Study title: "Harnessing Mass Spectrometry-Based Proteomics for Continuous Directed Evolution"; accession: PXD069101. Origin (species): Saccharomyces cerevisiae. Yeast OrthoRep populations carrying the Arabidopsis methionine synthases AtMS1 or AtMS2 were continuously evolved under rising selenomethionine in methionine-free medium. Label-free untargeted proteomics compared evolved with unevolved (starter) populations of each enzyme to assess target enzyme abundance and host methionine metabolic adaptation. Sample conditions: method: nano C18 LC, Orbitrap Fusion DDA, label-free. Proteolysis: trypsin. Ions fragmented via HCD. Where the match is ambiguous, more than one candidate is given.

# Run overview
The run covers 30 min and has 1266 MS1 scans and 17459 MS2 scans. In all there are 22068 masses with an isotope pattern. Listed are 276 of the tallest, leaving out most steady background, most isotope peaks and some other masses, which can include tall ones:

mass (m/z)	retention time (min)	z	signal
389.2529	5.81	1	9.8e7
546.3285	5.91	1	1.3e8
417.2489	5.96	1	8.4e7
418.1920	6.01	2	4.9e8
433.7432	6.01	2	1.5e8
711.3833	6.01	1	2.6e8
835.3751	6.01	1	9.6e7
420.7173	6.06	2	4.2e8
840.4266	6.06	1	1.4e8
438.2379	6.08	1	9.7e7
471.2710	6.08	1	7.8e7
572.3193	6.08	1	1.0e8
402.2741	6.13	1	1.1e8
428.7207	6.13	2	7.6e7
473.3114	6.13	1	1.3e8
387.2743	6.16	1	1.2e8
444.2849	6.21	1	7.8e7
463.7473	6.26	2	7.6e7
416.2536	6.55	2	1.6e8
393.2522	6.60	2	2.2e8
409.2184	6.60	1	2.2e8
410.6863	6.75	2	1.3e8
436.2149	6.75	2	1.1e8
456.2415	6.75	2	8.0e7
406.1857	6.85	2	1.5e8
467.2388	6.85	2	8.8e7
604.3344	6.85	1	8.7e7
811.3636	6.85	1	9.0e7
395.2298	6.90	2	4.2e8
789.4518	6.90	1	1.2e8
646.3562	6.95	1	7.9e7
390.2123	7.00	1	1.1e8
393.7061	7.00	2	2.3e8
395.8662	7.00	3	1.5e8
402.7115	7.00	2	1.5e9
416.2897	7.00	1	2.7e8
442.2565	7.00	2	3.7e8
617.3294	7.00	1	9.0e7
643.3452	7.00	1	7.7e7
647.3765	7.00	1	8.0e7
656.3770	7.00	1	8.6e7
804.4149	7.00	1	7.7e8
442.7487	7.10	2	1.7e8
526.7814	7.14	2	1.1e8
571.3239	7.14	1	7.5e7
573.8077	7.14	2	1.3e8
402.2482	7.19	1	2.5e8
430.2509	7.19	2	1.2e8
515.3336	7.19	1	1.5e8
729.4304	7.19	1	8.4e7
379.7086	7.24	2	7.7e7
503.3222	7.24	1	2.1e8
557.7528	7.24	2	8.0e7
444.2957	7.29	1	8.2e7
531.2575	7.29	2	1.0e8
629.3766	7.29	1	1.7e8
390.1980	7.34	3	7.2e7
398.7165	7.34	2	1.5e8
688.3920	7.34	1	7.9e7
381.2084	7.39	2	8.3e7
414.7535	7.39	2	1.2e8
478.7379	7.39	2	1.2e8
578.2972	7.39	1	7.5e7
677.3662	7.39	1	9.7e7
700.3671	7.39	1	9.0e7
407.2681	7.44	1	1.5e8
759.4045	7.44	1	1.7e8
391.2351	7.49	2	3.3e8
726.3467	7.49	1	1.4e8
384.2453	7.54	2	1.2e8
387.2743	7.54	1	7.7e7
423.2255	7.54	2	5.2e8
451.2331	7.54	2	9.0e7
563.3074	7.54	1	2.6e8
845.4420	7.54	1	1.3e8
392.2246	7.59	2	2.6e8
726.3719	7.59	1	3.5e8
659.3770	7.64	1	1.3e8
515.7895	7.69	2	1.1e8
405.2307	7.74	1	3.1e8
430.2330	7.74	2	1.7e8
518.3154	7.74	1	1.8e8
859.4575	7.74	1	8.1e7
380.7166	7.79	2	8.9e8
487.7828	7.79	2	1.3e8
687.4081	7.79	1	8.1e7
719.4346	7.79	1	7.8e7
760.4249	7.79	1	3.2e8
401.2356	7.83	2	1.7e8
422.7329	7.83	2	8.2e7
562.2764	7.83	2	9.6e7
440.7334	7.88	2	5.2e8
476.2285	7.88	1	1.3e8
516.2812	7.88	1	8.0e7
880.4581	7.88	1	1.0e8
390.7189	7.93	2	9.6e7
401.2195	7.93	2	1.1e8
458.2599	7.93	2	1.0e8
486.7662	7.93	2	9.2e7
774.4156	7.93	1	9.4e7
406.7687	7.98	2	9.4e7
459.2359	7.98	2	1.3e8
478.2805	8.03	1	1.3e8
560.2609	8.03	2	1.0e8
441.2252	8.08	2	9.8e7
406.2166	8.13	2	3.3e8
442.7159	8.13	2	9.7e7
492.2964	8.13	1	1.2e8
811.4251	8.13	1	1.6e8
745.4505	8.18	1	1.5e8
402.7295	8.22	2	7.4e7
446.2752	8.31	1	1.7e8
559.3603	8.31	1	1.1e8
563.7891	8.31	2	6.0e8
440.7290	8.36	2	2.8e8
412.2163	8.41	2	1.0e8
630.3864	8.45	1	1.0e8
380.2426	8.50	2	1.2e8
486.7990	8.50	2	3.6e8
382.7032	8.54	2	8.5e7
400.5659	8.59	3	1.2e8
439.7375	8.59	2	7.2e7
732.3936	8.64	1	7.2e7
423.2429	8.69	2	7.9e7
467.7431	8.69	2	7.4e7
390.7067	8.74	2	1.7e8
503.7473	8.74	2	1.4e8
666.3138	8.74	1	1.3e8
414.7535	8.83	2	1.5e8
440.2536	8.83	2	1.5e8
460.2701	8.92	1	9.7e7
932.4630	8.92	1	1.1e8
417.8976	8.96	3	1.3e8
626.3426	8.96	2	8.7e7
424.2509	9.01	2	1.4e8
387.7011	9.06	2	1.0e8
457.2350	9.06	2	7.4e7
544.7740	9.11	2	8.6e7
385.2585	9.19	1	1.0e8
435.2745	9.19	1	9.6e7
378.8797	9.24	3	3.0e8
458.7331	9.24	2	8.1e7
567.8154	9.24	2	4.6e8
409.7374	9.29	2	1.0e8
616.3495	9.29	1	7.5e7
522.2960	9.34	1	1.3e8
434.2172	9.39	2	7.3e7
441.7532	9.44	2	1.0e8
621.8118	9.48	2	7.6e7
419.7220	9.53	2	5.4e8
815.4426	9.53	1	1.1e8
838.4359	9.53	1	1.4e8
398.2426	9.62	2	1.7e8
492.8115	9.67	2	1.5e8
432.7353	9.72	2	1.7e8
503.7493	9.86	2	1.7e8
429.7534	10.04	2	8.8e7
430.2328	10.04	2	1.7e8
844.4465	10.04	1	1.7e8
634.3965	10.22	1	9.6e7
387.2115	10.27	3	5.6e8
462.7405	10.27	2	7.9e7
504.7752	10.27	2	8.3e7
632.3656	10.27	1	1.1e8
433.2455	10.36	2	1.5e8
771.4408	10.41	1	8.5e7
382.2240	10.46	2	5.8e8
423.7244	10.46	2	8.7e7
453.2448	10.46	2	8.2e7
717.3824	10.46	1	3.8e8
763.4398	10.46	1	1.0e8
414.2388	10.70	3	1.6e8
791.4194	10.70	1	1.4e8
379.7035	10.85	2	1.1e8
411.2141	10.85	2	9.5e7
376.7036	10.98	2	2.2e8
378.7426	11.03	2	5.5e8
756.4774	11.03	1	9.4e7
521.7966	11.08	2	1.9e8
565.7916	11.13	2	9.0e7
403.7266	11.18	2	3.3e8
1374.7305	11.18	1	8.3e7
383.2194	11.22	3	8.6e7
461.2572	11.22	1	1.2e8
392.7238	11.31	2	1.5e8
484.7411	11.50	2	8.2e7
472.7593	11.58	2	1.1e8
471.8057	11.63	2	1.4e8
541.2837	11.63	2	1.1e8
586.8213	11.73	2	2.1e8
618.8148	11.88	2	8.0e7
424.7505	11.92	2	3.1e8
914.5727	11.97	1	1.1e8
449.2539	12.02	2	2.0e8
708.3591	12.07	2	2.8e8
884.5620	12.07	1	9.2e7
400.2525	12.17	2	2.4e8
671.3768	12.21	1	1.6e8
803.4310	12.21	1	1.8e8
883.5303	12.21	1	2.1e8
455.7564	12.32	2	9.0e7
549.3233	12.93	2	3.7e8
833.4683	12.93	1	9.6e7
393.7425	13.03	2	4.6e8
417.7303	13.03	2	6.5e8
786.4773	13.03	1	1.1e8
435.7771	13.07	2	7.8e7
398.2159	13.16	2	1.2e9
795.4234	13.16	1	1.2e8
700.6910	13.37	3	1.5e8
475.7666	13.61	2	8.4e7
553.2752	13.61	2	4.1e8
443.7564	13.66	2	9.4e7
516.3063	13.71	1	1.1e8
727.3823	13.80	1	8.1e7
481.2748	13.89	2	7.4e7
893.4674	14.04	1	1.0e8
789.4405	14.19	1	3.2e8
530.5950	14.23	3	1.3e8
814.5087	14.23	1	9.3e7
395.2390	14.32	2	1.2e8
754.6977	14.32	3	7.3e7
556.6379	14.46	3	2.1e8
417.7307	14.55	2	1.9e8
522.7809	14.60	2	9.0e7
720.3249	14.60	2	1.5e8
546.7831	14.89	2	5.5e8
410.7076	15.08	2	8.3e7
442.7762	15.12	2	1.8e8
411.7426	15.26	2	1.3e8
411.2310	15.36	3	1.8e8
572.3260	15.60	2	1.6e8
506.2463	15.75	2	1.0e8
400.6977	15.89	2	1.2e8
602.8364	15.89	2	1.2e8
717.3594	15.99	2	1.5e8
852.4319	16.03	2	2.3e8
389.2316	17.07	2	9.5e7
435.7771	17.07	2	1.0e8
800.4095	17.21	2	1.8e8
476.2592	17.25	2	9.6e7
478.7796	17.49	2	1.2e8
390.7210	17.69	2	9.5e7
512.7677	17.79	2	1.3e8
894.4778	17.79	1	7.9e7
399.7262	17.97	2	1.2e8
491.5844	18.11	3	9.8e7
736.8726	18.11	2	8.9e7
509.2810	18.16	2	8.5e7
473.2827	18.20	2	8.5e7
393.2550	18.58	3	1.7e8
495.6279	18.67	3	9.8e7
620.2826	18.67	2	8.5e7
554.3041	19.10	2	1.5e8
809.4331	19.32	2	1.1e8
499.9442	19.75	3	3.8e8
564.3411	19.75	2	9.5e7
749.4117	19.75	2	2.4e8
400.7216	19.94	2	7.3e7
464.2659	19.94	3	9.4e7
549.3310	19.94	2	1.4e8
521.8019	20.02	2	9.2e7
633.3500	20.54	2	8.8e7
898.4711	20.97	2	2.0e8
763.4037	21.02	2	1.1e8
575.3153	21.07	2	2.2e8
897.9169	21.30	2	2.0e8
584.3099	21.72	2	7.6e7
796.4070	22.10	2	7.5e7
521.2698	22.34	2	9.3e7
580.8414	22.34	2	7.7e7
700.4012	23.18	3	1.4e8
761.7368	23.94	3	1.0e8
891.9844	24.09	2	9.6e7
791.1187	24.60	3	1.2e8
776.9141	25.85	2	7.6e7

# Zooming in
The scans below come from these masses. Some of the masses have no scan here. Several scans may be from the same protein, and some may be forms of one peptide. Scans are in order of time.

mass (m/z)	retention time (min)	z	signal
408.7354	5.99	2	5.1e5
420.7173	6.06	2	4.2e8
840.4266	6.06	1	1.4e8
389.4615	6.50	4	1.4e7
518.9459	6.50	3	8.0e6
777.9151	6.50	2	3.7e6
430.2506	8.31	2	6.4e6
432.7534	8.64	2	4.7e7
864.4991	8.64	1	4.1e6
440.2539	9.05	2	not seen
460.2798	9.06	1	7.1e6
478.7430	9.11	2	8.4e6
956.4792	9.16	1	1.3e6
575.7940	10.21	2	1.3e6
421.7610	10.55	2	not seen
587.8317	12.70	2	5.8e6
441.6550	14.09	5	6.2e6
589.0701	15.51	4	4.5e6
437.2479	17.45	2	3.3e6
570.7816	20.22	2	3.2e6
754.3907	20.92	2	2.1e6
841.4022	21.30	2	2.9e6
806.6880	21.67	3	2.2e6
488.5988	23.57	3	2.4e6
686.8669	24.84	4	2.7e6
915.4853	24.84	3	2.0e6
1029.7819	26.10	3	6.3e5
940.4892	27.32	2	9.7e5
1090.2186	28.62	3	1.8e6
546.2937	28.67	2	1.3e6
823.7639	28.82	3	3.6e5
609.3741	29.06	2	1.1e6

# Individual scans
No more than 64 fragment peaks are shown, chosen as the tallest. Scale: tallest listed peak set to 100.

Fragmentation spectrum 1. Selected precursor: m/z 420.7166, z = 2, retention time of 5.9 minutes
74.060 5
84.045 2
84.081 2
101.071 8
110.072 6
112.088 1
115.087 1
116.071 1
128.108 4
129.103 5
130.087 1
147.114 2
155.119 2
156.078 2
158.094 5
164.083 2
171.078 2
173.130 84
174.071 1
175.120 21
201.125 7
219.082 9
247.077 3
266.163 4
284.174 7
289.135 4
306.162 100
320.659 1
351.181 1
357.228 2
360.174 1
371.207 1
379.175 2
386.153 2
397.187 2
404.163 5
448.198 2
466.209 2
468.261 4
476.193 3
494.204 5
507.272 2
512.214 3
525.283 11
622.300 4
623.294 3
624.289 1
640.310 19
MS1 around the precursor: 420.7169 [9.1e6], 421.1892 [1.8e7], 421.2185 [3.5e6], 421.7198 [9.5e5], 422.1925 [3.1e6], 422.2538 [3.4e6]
Interpreted peaks:
147.114,y1
284.174,y2
371.207,y3
468.261,y4
525.283,y5
640.310,y6
320.659,y6²⁺
201.125,b2
129.103,y1-H2O
130.087,y1-NH3
266.163,y2-H2O
507.272,y5-H2O
622.300,y6-H2O
74.060,a1
173.130,a2
379.175,internal GPSH
84.081,immonium K-NH3
110.072,immonium H
Peptide call: TVDGPSHK
Probability: 99%
Source protein: Glyceraldehyde-3-phosphate dehydrogenase 3 (TDH3, P00359) (or a close relative)

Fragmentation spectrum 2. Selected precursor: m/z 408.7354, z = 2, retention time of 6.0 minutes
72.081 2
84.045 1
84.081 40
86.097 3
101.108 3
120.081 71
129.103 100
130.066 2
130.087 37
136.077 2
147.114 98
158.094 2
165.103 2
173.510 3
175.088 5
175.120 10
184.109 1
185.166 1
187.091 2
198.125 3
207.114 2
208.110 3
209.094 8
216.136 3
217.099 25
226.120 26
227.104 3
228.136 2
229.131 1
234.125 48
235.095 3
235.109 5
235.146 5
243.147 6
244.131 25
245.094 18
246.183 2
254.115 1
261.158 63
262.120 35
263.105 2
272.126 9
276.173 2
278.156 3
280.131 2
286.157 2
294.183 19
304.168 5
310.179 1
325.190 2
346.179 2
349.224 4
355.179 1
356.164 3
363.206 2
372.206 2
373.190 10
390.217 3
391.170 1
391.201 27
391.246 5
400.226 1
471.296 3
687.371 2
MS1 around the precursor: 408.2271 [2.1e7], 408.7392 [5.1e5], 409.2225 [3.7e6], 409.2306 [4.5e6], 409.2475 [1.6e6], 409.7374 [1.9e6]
Interpreted peaks:
147.114,y1
246.183,y2
471.296,y4
687.371,y6
216.136,b2
129.103,y1-H2O
130.087,y1-NH3
198.125,b2-H2O
101.108,a1
72.081,immonium V
84.045,immonium E-H2O
84.081,immonium K-NH3
Peptide call: KSEPQVK via the M+1 peak
Probability: 75%
Also possible: something unlisted - 25%
Source protein: Nicotinate phosphoribosyltransferase (NPT1, P39683), if the peptide is right

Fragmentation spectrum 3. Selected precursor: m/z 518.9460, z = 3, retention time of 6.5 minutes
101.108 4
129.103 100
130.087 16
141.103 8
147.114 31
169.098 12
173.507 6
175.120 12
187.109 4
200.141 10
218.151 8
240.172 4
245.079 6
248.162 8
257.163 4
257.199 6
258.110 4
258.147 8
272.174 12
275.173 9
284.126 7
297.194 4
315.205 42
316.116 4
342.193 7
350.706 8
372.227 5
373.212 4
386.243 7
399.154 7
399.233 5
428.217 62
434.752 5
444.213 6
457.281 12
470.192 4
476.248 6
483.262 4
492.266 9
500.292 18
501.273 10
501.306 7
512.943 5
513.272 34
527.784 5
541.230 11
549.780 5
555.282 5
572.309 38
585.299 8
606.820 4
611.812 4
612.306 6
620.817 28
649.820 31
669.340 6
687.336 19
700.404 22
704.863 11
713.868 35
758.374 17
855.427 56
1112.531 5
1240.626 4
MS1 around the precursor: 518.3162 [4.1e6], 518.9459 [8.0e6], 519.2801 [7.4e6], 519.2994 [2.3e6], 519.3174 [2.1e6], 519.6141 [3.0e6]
Interpreted peaks:
147.114,y1
218.151,y2
315.205,y3
386.243,y4
457.281,y5
687.336,y7
758.374,y8
855.427,y9
428.217,y9²⁺
527.784,y11²⁺
649.820,y13²⁺
713.868,y14²⁺
476.248,y14³⁺
257.199,b2
129.103,b2²⁺
372.227,b3
501.273,b4
572.309,b5
700.404,b6
350.706,b6²⁺
399.233,b7²⁺
434.752,b8²⁺
492.266,b9²⁺
549.780,b10²⁺
585.299,b11²⁺
1240.626,b12
620.817,b12²⁺
669.340,b13²⁺
704.863,b14²⁺
130.087,y1-NH3
200.141,y2-H2O
297.194,y3-H2O
240.172,b2-NH3
483.262,b4-H2O
555.282,b5-NH3
342.193,b6-NH3²⁺
611.812,b12-H2O²⁺
612.306,b12-NH3²⁺
101.108,a1
512.943,precursor-H2O³⁺
513.272,precursor-NH3³⁺
141.103,internal PA-CO
169.098,internal PA
245.079,internal DE
258.110,internal DAA
284.126,internal PAD
316.116,internal DEA
399.154,internal PADD
444.213,internal KDEA
470.192,internal PADDA
541.230,internal PADDAA
Peptide call: KKDEAKPADDAAPAK
Probability: 99%
Source protein: Elongation factor 1-gamma 2 (TEF4, P36008)

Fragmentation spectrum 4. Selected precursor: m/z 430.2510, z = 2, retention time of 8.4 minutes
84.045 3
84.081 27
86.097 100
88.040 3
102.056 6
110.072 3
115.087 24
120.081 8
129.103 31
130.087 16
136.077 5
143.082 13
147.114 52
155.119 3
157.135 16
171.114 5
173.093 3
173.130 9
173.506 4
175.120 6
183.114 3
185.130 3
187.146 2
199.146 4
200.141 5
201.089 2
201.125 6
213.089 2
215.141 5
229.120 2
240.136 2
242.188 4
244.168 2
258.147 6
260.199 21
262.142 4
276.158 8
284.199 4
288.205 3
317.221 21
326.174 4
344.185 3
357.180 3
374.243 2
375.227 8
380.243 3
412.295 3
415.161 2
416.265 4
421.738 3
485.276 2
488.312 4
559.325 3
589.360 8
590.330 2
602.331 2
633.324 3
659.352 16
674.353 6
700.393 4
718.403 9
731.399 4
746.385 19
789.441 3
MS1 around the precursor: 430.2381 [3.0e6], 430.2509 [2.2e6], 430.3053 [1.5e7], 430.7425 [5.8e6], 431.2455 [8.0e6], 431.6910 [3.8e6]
Interpreted peaks:
147.114,y1
262.142,y2
375.227,y3
731.399,y7
485.276,b5
129.103,y1-H2O
130.087,y1-NH3
421.738,precursor-NH3²⁺
357.180,internal GLDA
84.081,immonium K-NH3
86.097,immonium L/I
88.040,immonium D
Peptide call: KGLDAIDK
Probability: 95%
Source protein: Plasma membrane ATPase 1 (PMA1, P05030) (or a close relative)
Looks chimeric with: AAETLVEK/2 at m/z 430.74, with b2 143.082, y2 276.158, y4 488.312, y5 589.360, y6 718.403, y7 789.441

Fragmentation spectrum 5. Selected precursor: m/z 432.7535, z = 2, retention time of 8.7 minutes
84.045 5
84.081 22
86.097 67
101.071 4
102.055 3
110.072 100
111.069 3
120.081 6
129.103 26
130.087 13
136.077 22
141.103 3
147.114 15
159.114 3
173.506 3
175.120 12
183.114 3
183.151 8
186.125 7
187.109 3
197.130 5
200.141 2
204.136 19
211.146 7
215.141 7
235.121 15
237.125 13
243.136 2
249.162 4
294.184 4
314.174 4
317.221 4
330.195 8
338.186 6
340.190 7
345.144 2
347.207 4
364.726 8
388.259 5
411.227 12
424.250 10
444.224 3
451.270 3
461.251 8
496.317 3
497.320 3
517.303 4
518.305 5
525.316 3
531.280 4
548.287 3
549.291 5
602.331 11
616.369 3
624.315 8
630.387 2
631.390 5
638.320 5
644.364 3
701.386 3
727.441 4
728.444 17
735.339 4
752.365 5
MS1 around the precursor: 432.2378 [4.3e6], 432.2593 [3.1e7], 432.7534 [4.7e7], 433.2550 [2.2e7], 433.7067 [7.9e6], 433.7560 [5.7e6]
Interpreted peaks:
147.114,y1
204.136,y2
317.221,y3
388.259,y4
517.303,y5
630.387,y6
727.441,y7
235.121,b2
548.287,b5
129.103,y1-H2O
130.087,y1-NH3
186.125,y2-H2O
187.109,y2-NH3
330.195,b3-H2O
183.151,internal PL-CO
211.146,internal PL
215.141,internal LE-CO
243.136,internal LE
314.174,internal LEA
340.190,internal PLE
411.227,internal PLEA
84.045,immonium E-H2O
84.081,immonium K-NH3
86.097,immonium L/I
102.055,immonium E
110.072,immonium H
Peptide call: HPLEALGK
Probability: 99%
Source protein: Elongation factor 1-gamma 2 (TEF4, P36008)

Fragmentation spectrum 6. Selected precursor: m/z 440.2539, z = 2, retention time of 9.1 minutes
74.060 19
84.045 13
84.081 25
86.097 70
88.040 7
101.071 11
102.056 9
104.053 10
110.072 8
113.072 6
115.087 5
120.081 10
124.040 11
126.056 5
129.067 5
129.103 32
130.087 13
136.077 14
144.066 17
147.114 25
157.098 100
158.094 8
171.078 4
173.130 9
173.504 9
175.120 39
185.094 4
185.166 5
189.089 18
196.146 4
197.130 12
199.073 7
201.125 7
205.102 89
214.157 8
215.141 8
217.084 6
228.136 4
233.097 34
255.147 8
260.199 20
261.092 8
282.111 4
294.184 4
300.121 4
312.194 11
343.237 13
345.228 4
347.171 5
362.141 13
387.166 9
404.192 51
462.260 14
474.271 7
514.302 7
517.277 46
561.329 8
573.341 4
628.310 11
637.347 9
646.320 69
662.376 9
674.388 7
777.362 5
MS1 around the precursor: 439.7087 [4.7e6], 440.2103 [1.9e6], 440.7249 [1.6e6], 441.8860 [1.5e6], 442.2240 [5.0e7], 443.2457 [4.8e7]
Interpreted peaks: nothing assigned
Peptide call: no confident match

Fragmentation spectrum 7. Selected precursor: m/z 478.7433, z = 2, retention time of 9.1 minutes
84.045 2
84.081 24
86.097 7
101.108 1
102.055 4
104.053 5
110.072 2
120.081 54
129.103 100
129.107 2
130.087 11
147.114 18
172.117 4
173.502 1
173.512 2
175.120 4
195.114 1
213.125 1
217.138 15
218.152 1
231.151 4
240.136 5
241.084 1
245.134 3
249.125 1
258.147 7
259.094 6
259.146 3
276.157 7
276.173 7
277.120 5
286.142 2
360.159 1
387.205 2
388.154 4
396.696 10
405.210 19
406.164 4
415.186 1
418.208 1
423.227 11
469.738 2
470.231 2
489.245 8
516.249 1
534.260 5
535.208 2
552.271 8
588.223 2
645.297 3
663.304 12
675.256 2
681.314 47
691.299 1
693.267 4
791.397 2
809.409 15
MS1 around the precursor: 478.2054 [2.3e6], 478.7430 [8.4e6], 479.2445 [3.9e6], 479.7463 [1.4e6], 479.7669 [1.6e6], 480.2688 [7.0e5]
Interpreted peaks:
147.114,y1
276.157,y2
423.227,y3
552.271,y4
681.314,y5
809.409,y6
276.173,b2
534.260,b4
129.103,y1-H2O
130.087,y1-NH3
258.147,y2-H2O
663.304,y5-H2O
791.397,y6-H2O
396.696,y6-NH3²⁺
259.146,b2-NH3
387.205,b3-H2O
516.249,b4-H2O
469.738,precursor-H2O²⁺
470.231,precursor-NH3²⁺
241.084,internal EE-H2O
249.125,internal EF-CO
259.094,internal EE
277.120,internal EF
388.154,internal EEF-H2O
406.164,internal EEF
535.208,internal EEFE
84.045,immonium E-H2O
84.081,immonium K-NH3
101.108,immonium K
102.055,immonium E
120.081,immonium F
Peptide call: FKEEFEK
Probability: 99%
Source protein: Ran-specific GTPase-activating protein 1 (YRB1, P41920)

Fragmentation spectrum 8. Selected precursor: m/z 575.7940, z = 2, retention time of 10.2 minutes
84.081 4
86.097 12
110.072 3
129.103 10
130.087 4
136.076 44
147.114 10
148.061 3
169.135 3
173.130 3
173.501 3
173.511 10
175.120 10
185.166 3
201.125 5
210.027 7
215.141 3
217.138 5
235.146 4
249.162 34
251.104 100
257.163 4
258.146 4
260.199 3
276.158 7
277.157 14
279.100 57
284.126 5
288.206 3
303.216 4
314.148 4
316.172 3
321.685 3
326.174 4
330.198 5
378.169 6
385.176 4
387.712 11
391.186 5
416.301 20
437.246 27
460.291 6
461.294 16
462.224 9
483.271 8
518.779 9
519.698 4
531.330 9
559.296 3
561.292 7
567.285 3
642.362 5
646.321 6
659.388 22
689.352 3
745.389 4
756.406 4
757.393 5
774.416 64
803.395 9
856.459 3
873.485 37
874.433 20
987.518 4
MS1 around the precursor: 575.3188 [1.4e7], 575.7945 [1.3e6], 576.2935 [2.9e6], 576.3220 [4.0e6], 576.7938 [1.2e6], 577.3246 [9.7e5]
Interpreted peaks:
147.114,y1
276.158,y2
391.186,y3
462.224,y4
561.292,y5
689.352,y6
803.395,y7
874.433,y8
987.518,y9
277.157,b2
129.103,y1-H2O
130.087,y1-NH3
258.146,y2-H2O
249.162,a2
567.285,precursor-NH3²⁺
314.148,internal ANQ
84.081,immonium K-NH3
86.097,immonium L/I
136.076,immonium Y
Peptide call: YLANQVADEK
Probability: 99%
Source protein: Elongation factor 1-gamma 2 (TEF4, P36008)

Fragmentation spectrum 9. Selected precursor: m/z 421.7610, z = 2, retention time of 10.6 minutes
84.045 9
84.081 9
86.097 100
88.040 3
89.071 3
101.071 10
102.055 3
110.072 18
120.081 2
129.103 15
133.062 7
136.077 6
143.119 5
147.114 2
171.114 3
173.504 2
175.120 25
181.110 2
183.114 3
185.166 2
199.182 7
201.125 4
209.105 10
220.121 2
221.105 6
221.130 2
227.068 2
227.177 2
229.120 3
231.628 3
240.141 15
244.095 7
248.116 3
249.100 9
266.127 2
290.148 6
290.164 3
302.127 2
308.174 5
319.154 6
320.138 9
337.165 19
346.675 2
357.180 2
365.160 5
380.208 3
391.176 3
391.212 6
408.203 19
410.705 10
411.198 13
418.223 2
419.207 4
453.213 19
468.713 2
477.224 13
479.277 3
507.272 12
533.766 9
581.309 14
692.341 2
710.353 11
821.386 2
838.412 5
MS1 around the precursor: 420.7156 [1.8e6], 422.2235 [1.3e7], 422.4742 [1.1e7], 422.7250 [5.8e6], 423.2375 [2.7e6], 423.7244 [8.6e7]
Interpreted peaks:
175.120,y1
171.114,b2
143.119,a2
86.097,immonium L/I
Peptide call: AVILSPSR
Probability: 75%
Also possible: something unlisted - 25%
Source protein: ATP-dependent RNA helicase DBP10 (DBP10, Q12389), if the peptide is right

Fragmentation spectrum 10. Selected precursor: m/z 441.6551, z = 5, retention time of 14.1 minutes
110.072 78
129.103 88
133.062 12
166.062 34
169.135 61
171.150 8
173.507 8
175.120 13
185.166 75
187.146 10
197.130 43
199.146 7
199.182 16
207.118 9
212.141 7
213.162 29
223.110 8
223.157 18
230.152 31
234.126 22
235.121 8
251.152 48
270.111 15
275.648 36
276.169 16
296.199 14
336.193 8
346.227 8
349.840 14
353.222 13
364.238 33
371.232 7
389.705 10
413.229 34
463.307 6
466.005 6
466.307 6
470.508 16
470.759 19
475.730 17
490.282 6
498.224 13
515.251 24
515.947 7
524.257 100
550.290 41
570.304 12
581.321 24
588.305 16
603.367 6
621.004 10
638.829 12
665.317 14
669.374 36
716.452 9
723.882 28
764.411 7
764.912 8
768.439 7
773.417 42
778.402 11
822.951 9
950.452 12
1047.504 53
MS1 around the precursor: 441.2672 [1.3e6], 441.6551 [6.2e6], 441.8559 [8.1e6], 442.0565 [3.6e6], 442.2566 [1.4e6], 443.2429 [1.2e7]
Interpreted peaks:
175.120,y1
276.169,y2
413.229,y3
207.118,y3²⁺
550.290,y4
275.648,y4²⁺
665.317,y5
778.402,y6
389.705,y6²⁺
950.452,y8
475.730,y8²⁺
1047.504,y9
524.257,y9²⁺
349.840,y9³⁺
588.305,y10²⁺
638.829,y11²⁺
723.882,y13²⁺
773.417,y14²⁺
515.947,y14³⁺
822.951,y15²⁺
581.321,y16³⁺
213.162,b2
463.307,b4
515.251,y9-H2O²⁺
764.411,y14-H2O²⁺
185.166,a2
169.135,internal PV-CO
171.150,internal VV-CO
197.130,internal PV
199.146,internal VV
212.141,internal TK-H2O
223.157,internal IH-CO
230.152,internal TK
235.121,internal HP
251.152,internal IH
270.111,internal PGD
296.199,internal PVV
353.222,internal PVVG
364.238,internal LIH
371.232,internal VGLT
466.307,internal PVVGL
498.224,internal PGDID
110.072,immonium H
764.912,y14-H2O²⁺+i
Peptide call: VLIHPVVGLTKPGDIDHHTR
Probability: 99%
Source protein: Sulfate adenylyltransferase (MET3, P08536)

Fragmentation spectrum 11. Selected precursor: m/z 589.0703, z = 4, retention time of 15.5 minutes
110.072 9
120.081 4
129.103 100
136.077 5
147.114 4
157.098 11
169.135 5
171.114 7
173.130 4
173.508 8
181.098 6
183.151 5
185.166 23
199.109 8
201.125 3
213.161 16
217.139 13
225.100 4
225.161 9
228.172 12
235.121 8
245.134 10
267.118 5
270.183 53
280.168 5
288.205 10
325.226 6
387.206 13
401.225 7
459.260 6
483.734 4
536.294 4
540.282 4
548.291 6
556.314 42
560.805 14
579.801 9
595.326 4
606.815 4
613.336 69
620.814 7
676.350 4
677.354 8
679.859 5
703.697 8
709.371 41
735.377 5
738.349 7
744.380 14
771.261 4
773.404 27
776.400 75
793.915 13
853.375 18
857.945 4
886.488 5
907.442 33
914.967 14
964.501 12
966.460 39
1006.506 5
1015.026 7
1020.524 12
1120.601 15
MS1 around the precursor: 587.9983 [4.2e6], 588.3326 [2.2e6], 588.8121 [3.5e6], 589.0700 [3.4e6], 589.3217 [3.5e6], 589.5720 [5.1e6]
Interpreted peaks:
288.205,y2
548.291,y4
676.350,y5
773.404,y6
387.206,y6²⁺
886.488,y7
1120.601,y9
560.805,y9²⁺
679.859,y11²⁺
744.380,y12²⁺
793.915,y13²⁺
857.945,y14²⁺
914.967,y15²⁺
964.501,y16²⁺
1015.026,y17²⁺
709.371,y18³⁺
228.172,b2
325.226,b3
735.377,y12-H2O²⁺
540.282,internal PTVNQ
110.072,immonium H
Peptide call: VKPTVNQVETHPHLPQMELR
Probability: 99%
Source protein: D-arabinose dehydrogenase [NAD(P)+] heavy chain (ARA1, P38115)

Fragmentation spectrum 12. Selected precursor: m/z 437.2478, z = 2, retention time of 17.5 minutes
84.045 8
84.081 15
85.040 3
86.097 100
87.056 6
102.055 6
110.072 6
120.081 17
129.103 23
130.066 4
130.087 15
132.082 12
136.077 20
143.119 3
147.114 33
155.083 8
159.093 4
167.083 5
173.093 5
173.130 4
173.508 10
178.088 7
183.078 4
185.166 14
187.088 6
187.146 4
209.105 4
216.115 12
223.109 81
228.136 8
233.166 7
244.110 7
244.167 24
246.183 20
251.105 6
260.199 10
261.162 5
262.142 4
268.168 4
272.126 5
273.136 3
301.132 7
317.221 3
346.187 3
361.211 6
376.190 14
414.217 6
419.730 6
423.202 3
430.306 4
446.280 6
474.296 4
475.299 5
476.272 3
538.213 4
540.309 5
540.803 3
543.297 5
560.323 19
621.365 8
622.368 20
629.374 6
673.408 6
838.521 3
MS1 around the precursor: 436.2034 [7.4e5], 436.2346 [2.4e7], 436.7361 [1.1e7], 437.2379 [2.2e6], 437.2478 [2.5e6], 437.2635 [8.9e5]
Interpreted peaks:
147.114,y1
260.199,y2
446.280,y3
560.323,y4
673.408,y5
129.103,y1-H2O
130.087,y1-NH3
543.297,y4-NH3
183.078,b2-H2O
102.055,a1
173.093,a2
414.217,internal INW
84.045,immonium E-H2O
84.081,immonium K-NH3
86.097,immonium L/I
87.056,immonium N
159.093,immonium W
Peptide call: EAINWLK
Probability: 99%
Source protein: Nicotinate phosphoribosyltransferase (NPT1, P39683)

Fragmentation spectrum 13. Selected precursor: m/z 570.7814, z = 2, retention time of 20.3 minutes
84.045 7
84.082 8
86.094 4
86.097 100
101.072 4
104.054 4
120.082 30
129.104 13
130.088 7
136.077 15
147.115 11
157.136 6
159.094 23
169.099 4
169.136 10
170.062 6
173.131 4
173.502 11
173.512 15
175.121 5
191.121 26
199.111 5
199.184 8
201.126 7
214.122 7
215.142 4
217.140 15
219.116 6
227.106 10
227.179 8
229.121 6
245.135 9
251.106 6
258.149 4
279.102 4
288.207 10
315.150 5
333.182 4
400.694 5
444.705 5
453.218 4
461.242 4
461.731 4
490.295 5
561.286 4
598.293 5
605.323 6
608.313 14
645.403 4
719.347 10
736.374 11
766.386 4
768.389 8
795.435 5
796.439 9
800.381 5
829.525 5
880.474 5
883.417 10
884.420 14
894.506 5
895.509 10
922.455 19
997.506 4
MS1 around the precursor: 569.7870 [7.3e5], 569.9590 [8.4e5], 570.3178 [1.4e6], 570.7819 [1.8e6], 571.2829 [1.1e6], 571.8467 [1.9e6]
Interpreted peaks:
147.115,y1
333.182,y3
461.242,y4
608.313,y5
736.374,y6
922.455,y7
461.731,y7²⁺
219.116,b2
129.104,y1-H2O
130.088,y1-NH3
719.347,y6-NH3
453.218,y7-NH3²⁺
191.121,a2
84.045,immonium Q-NH3
84.082,immonium K-NH3
101.072,immonium Q
120.082,immonium F
159.094,immonium W
Peptide call: AFWQFQADK
Probability: 99%
Source protein: S-formylglutathione hydrolase (YJL068C, P40363)

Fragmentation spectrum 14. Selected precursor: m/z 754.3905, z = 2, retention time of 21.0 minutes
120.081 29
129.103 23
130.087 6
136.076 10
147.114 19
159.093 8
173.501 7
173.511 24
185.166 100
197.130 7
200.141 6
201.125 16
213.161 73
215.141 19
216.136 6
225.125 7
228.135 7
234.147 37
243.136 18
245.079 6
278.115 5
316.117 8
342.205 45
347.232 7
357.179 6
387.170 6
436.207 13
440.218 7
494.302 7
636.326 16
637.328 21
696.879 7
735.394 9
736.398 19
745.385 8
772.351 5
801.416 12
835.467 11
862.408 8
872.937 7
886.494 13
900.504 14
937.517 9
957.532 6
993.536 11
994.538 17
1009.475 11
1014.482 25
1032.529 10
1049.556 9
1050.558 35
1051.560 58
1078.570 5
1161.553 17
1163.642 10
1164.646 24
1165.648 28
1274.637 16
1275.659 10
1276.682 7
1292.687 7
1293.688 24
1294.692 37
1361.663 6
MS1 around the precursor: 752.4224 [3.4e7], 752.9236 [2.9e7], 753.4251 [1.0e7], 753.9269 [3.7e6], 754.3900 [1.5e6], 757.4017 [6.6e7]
Interpreted peaks:
147.114,y1
234.147,y2
347.232,y3
494.302,y4
696.879,y11²⁺
772.351,b6
1014.482,b8
1161.553,b9
1274.637,b10
1361.663,b11
129.103,y1-H2O
130.087,y1-NH3
216.136,y2-H2O
201.125,a2
745.385,precursor-H2O²⁺
120.081,immonium F
Peptide call: DIEREEIEFLSK
Probability: 99%
Source protein: T-complex protein 1 subunit delta (CCT4, P39078)

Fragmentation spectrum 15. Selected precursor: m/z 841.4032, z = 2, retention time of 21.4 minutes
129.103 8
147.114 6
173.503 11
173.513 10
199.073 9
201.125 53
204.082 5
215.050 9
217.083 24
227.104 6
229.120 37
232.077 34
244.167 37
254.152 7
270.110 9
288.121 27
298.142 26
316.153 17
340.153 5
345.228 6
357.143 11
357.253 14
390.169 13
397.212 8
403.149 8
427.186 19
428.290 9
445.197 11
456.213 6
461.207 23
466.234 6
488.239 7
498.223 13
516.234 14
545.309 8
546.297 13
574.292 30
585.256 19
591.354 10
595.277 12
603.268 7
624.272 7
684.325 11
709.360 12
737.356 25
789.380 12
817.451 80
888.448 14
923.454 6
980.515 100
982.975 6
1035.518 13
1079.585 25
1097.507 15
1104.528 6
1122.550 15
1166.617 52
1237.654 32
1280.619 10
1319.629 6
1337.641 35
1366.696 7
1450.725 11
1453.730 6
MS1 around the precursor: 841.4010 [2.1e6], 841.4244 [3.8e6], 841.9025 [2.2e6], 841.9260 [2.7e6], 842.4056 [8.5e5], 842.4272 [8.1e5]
Interpreted peaks:
345.228,y3
545.309,y5
789.380,y7
888.448,y8
1035.518,y9
1122.550,y10
1280.619,y12
1337.641,y13
1450.725,y14
232.077,b2
1319.629,y13-H2O
204.082,a2
Peptide call: AC[Carbamidomethyl]IGGTSFVEDAEGLR
Probability: 99%
Source protein: ATP-dependent RNA helicase eIF4A (TIF1, P10081)

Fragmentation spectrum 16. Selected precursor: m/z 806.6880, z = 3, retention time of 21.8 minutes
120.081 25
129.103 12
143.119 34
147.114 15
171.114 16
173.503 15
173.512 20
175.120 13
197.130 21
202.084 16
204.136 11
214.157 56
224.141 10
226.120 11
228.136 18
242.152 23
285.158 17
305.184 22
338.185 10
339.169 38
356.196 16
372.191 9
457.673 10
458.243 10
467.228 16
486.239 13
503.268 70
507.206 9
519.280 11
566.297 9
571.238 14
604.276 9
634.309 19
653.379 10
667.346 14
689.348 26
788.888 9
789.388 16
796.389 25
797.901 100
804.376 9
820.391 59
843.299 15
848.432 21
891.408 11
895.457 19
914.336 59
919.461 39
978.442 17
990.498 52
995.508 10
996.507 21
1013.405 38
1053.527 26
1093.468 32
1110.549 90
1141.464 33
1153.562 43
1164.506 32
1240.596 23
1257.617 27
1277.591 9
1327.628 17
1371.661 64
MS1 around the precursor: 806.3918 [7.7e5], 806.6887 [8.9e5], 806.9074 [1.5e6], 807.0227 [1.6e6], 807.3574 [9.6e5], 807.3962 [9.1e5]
Interpreted peaks:
147.114,y1
503.268,y4
689.348,y5
804.376,y6
891.408,y7
978.442,y8
1093.468,y9
1164.506,y10
1277.591,y11
843.299,b8
914.336,b9
457.673,b9²⁺
1013.405,b10
507.206,b10²⁺
1141.464,b11
571.238,b11²⁺
129.103,y1-H2O
486.239,y4-NH3
Peptide call: AEDGHDSMAVQIADSSDWPQMK
Probability: 99%
Source protein: Diphosphomevalonate decarboxylase (MVD1, P32377)

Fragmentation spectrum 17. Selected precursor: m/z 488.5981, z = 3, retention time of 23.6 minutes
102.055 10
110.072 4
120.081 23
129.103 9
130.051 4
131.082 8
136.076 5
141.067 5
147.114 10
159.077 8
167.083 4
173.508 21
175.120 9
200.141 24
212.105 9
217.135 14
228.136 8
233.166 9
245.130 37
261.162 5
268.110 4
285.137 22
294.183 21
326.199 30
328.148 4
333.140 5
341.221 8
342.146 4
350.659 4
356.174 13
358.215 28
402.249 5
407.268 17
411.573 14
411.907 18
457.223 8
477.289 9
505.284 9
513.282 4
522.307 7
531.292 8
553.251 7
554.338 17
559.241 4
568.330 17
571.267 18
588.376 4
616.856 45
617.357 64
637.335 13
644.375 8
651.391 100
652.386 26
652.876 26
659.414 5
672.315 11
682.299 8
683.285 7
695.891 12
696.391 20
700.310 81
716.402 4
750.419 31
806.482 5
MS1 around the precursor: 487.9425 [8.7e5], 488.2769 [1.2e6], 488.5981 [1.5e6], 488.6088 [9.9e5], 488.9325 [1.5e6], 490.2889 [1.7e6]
Interpreted peaks:
147.114,y1
294.183,y2
407.268,y3
554.338,y4
651.391,y5
326.199,y5²⁺
285.137,b2
356.174,b3
457.223,b4
571.267,b5
700.310,b6
350.659,b6²⁺
129.103,y1-H2O
553.251,b5-H2O
682.299,b6-H2O
683.285,b6-NH3
342.146,b6-NH3²⁺
672.315,a6
358.215,internal LPF
505.284,internal PFLF
102.055,immonium E
110.072,immonium H
120.081,immonium F
Peptide call: FHATNELPFLFK
Probability: 99%
Source protein: Mannose-6-phosphate isomerase (PMI40, P29952)

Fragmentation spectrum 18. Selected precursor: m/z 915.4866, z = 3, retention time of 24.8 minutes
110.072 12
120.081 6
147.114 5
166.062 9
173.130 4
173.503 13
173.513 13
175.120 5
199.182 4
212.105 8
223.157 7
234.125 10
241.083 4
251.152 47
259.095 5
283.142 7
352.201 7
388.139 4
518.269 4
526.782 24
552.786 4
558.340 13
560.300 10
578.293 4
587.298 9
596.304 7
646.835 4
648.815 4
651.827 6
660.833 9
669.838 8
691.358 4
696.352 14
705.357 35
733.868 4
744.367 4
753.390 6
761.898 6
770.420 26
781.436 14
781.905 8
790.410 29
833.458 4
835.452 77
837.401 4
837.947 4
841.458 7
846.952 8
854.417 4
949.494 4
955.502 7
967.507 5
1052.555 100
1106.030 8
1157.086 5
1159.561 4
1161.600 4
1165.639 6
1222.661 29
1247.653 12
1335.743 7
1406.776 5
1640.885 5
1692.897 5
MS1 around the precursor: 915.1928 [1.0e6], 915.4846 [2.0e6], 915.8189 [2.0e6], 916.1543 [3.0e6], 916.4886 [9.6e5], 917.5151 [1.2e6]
Interpreted peaks:
175.120,y1
558.340,y5
770.420,y7
841.458,y8
955.502,y9
1052.555,y10
526.782,y10²⁺
1165.639,y11
1222.661,y12
1335.743,y13
1406.776,y14
1640.885,y16
1161.600,y22²⁺
1247.653,y24²⁺
251.152,b2
352.201,b3
854.417,b8
967.507,b9
552.786,b10²⁺
596.304,b11²⁺
669.838,b12²⁺
705.357,b13²⁺
761.898,b14²⁺
790.410,b15²⁺
1692.897,b16
846.952,b16²⁺
753.390,y7-NH3
518.269,y10-NH3²⁺
949.494,b9-H2O
587.298,b11-H2O²⁺
660.833,b12-H2O²⁺
696.352,b13-H2O²⁺
837.947,b16-H2O²⁺
223.157,a2
212.105,internal PN
283.142,internal PNA
110.072,immonium H
120.081,immonium F
Peptide call: LHTAGWTSLHSFAIGLPNAPDLQAAR
Probability: 99%
Source protein: Asparagine synthetase [glutamine-hydrolyzing] 1 (ASN1, P49089)

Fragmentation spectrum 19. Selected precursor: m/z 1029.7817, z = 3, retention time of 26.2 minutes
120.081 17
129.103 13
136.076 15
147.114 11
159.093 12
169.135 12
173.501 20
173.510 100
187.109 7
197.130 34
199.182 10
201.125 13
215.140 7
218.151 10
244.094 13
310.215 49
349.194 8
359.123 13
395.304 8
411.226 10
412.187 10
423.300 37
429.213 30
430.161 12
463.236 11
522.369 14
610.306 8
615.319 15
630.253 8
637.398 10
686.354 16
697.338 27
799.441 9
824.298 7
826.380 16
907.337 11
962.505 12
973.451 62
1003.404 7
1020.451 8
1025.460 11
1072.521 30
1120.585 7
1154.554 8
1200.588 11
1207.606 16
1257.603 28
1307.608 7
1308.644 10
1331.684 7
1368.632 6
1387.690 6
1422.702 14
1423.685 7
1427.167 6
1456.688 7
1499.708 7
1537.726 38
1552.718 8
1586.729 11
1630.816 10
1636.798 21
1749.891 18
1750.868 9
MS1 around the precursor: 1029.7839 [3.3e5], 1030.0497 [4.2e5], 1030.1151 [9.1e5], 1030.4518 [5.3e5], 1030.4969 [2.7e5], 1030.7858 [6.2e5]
Interpreted peaks:
147.114,y1
218.151,y2
349.194,y3
463.236,y4
610.306,y5
697.338,y6
826.380,y7
973.451,y8
1072.521,y9
1200.588,y10
1257.603,y11
1499.708,y13
1586.729,y14
1025.460,y19²⁺
244.094,b2
359.123,b3
430.161,b4
824.298,b7
129.103,y1-H2O
201.125,y2-NH3
1368.632,y12-NH3
907.337,b8-H2O
120.081,immonium F
136.076,immonium Y
Peptide call: NEDAC[Carbamidomethyl]SFTLYGDGASNQGQVFESFNMAK
Probability: 99%
Source protein: Pyruvate dehydrogenase E1 component subunit alpha, mitochondrial (PDA1, P16387)

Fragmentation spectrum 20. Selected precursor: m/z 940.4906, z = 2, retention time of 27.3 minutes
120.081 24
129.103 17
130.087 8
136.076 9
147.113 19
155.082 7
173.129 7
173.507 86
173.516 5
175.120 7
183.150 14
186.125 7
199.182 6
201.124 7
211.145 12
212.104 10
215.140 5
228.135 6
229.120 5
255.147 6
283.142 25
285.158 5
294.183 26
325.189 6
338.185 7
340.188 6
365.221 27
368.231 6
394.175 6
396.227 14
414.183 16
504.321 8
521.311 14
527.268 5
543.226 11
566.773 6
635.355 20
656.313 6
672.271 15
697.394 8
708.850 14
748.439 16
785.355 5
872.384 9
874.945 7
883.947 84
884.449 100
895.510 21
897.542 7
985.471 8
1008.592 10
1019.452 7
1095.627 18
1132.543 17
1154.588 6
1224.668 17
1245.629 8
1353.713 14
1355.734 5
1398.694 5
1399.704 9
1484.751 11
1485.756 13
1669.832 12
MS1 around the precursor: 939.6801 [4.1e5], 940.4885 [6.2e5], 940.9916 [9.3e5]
Interpreted peaks:
147.113,y1
294.183,y2
365.221,y3
521.311,y5
635.355,y6
748.439,y7
895.510,y8
1008.592,y9
1095.627,y10
1224.668,y11
1353.713,y12
1484.751,y13
1669.832,y16
883.947,y17²⁺
211.145,b2
325.189,b4
396.227,b5
527.268,b6
656.313,b7
785.355,b8
872.384,b9
985.471,b10
1132.543,b11
1245.629,b12
129.103,y1-H2O
130.087,y1-NH3
874.945,y17-H2O²⁺
183.150,a2
368.231,a5
155.082,internal PG
173.129,internal SL-CO
201.124,internal SL
212.104,internal PGG
228.135,internal IN
283.142,internal PGGA
285.158,internal ING
414.183,internal PGGAM
543.226,internal PGGAME
120.081,immonium F
884.449,y17²⁺+i
1485.756,y13+i
Peptide call: IPGGAMEESLFINGVAFK
Probability: 99%
Source protein: T-complex protein 1 subunit eta (CCT7, P42943)

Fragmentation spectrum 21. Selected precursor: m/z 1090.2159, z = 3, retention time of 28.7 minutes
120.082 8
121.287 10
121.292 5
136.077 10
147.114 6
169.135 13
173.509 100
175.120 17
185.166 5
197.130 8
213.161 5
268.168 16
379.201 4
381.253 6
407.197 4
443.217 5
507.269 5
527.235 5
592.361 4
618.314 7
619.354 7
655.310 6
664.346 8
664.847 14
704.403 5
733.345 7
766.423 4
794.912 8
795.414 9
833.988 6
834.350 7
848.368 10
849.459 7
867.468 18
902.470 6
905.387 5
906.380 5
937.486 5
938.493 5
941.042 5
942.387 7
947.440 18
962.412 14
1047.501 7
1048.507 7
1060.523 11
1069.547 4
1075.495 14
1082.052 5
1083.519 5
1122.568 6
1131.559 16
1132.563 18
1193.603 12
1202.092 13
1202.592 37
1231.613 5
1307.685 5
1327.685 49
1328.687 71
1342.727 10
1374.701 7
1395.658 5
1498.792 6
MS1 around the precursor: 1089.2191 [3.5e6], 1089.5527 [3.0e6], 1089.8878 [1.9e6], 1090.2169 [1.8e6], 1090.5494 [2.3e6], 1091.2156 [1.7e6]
Interpreted peaks:
147.114,y1
618.314,y5
733.345,y6
848.368,y7
947.440,y8
1060.523,y9
1131.559,y10
1327.685,y12
664.346,y12²⁺
213.161,b2
619.354,b6
766.423,b7
867.468,b8
849.459,b8-H2O
185.166,a2
268.168,internal GLP
381.253,internal LPVA
407.197,internal VYSG
443.217,internal IVDD
527.235,internal PPTAC[Carbamidomethyl]
120.082,immonium F
136.077,immonium Y
1132.563,y10+i
1328.687,y12+i
Peptide call: LVYSGVFTPPTAC[Carbamidomethyl]SYGAGLPVAIVDDQDEVK
Probability: 90%
Source protein: Protein YGP1 (YGP1, P38616)

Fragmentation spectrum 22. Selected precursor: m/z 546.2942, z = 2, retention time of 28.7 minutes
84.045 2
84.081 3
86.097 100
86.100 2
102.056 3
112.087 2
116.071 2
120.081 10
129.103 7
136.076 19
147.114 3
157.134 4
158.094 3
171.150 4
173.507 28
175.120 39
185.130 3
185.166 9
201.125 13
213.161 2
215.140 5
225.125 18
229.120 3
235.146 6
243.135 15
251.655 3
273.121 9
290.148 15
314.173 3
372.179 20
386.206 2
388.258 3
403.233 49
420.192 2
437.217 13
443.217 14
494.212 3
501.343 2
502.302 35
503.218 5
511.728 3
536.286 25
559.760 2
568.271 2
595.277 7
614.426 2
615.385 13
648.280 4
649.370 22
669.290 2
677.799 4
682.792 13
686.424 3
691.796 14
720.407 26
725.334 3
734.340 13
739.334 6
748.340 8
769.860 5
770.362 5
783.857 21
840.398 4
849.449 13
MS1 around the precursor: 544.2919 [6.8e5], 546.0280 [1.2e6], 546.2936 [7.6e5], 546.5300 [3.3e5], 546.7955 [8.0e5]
Interpreted peaks:
175.120,y1
290.148,y2
437.217,y3
536.286,y4
649.370,y5
720.407,y6
849.449,y7
243.135,b2
372.179,b3
443.217,b4
158.094,y1-NH3
273.121,y2-NH3
420.192,y3-NH3
225.125,b2-H2O
102.056,a1
215.140,a2
157.134,internal AI-CO
185.130,internal AI
185.166,internal IV-CO
213.161,internal IV
314.173,internal LEA
84.045,immonium E-H2O
86.097,immonium L/I
112.087,immonium R-NH3
120.081,immonium F
Peptide call: [Acetyl]-SLEAIVFDR
Probability: 99%
Source protein: Methylthioribose-1-phosphate isomerase (MRI1, Q06489)

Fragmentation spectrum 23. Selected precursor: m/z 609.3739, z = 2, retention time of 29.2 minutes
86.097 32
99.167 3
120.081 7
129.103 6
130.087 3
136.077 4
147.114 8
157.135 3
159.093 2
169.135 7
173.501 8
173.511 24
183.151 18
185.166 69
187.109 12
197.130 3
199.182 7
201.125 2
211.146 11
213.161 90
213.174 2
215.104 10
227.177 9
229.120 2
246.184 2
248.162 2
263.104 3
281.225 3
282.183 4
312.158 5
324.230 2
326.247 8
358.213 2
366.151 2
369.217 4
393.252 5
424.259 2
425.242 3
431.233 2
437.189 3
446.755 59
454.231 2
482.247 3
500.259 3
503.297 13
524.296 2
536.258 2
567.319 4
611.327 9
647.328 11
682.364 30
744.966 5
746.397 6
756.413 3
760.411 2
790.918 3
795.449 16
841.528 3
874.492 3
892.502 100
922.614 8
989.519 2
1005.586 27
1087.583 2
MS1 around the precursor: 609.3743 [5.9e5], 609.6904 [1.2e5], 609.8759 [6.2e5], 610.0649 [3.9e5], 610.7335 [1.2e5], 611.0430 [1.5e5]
Interpreted peaks:
147.114,y1
246.184,y2
393.252,y3
524.296,y4
611.327,y5
682.364,y6
795.449,y7
892.502,y8
446.755,y8²⁺
1005.586,y9
503.297,y9²⁺
213.161,b2
326.247,b3
129.103,y1-H2O
130.087,y1-NH3
874.492,y8-H2O
185.166,a2
183.151,internal LP-CO
199.182,internal IL-CO
211.146,internal LP
227.177,internal IL
282.183,internal PIA
324.230,internal ILP
366.151,internal SMF
369.217,internal PIAS
437.189,internal ASMF
500.259,internal PIASM
647.328,internal PIASMF
86.097,immonium L/I
120.081,immonium F
Peptide call: VILPIASMFVK
Probability: 99%
Source protein: SWI5-dependent HO expression protein 2 (SHE2, P36068)

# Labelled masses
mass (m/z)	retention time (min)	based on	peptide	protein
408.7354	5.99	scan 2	KSEPQVK via the M+1 peak (uncertain)	NPT1, if the peptide is right
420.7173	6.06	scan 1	TVDGPSHK	TDH3 (or a close relative)
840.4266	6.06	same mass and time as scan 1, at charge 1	TVDGPSHK	TDH3 (or a close relative)
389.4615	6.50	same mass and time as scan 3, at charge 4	KKDEAKPADDAAPAK	TEF4
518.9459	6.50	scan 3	KKDEAKPADDAAPAK	TEF4
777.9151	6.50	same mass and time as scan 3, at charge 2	KKDEAKPADDAAPAK	TEF4
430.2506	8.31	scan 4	KGLDAIDK	PMA1 (or a close relative)
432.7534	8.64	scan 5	HPLEALGK	TEF4
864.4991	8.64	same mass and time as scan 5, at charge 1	HPLEALGK	TEF4
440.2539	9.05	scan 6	unlabelled	-
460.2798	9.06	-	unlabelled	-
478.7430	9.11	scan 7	FKEEFEK	YRB1
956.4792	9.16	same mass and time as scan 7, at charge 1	FKEEFEK	YRB1
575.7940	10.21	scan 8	YLANQVADEK	TEF4
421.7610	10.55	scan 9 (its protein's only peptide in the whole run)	AVILSPSR (uncertain)	DBP10, if the peptide is right (rests on one peptide)
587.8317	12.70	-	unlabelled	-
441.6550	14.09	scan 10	VLIHPVVGLTKPGDIDHHTR	MET3
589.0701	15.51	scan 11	VKPTVNQVETHPHLPQMELR	ARA1
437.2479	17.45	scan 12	EAINWLK	NPT1
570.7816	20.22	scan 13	AFWQFQADK	YJL068C
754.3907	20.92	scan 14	DIEREEIEFLSK	CCT4
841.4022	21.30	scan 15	AC[Carbamidomethyl]IGGTSFVEDAEGLR	TIF1
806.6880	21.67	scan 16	AEDGHDSMAVQIADSSDWPQMK	MVD1
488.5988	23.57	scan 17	FHATNELPFLFK	PMI40
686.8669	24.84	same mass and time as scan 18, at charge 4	LHTAGWTSLHSFAIGLPNAPDLQAAR	ASN1
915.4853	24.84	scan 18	LHTAGWTSLHSFAIGLPNAPDLQAAR	ASN1
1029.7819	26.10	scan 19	NEDAC[Carbamidomethyl]SFTLYGDGASNQGQVFESFNMAK	PDA1
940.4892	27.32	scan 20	IPGGAMEESLFINGVAFK	CCT7
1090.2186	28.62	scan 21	LVYSGVFTPPTAC[Carbamidomethyl]SYGAGLPVAIVDDQDEVK	YGP1
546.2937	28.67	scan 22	[Acetyl]-SLEAIVFDR	MRI1
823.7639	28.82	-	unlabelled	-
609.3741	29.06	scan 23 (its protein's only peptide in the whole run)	VILPIASMFVK	SHE2 (rests on one peptide)

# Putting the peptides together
- Scans 3, 5 and 8: 3 peptides of Elongation factor 1-gamma 2 (TEF4, P36008). These scans cover residues 68-77, 235-249 and 253-260 of its 412 residues.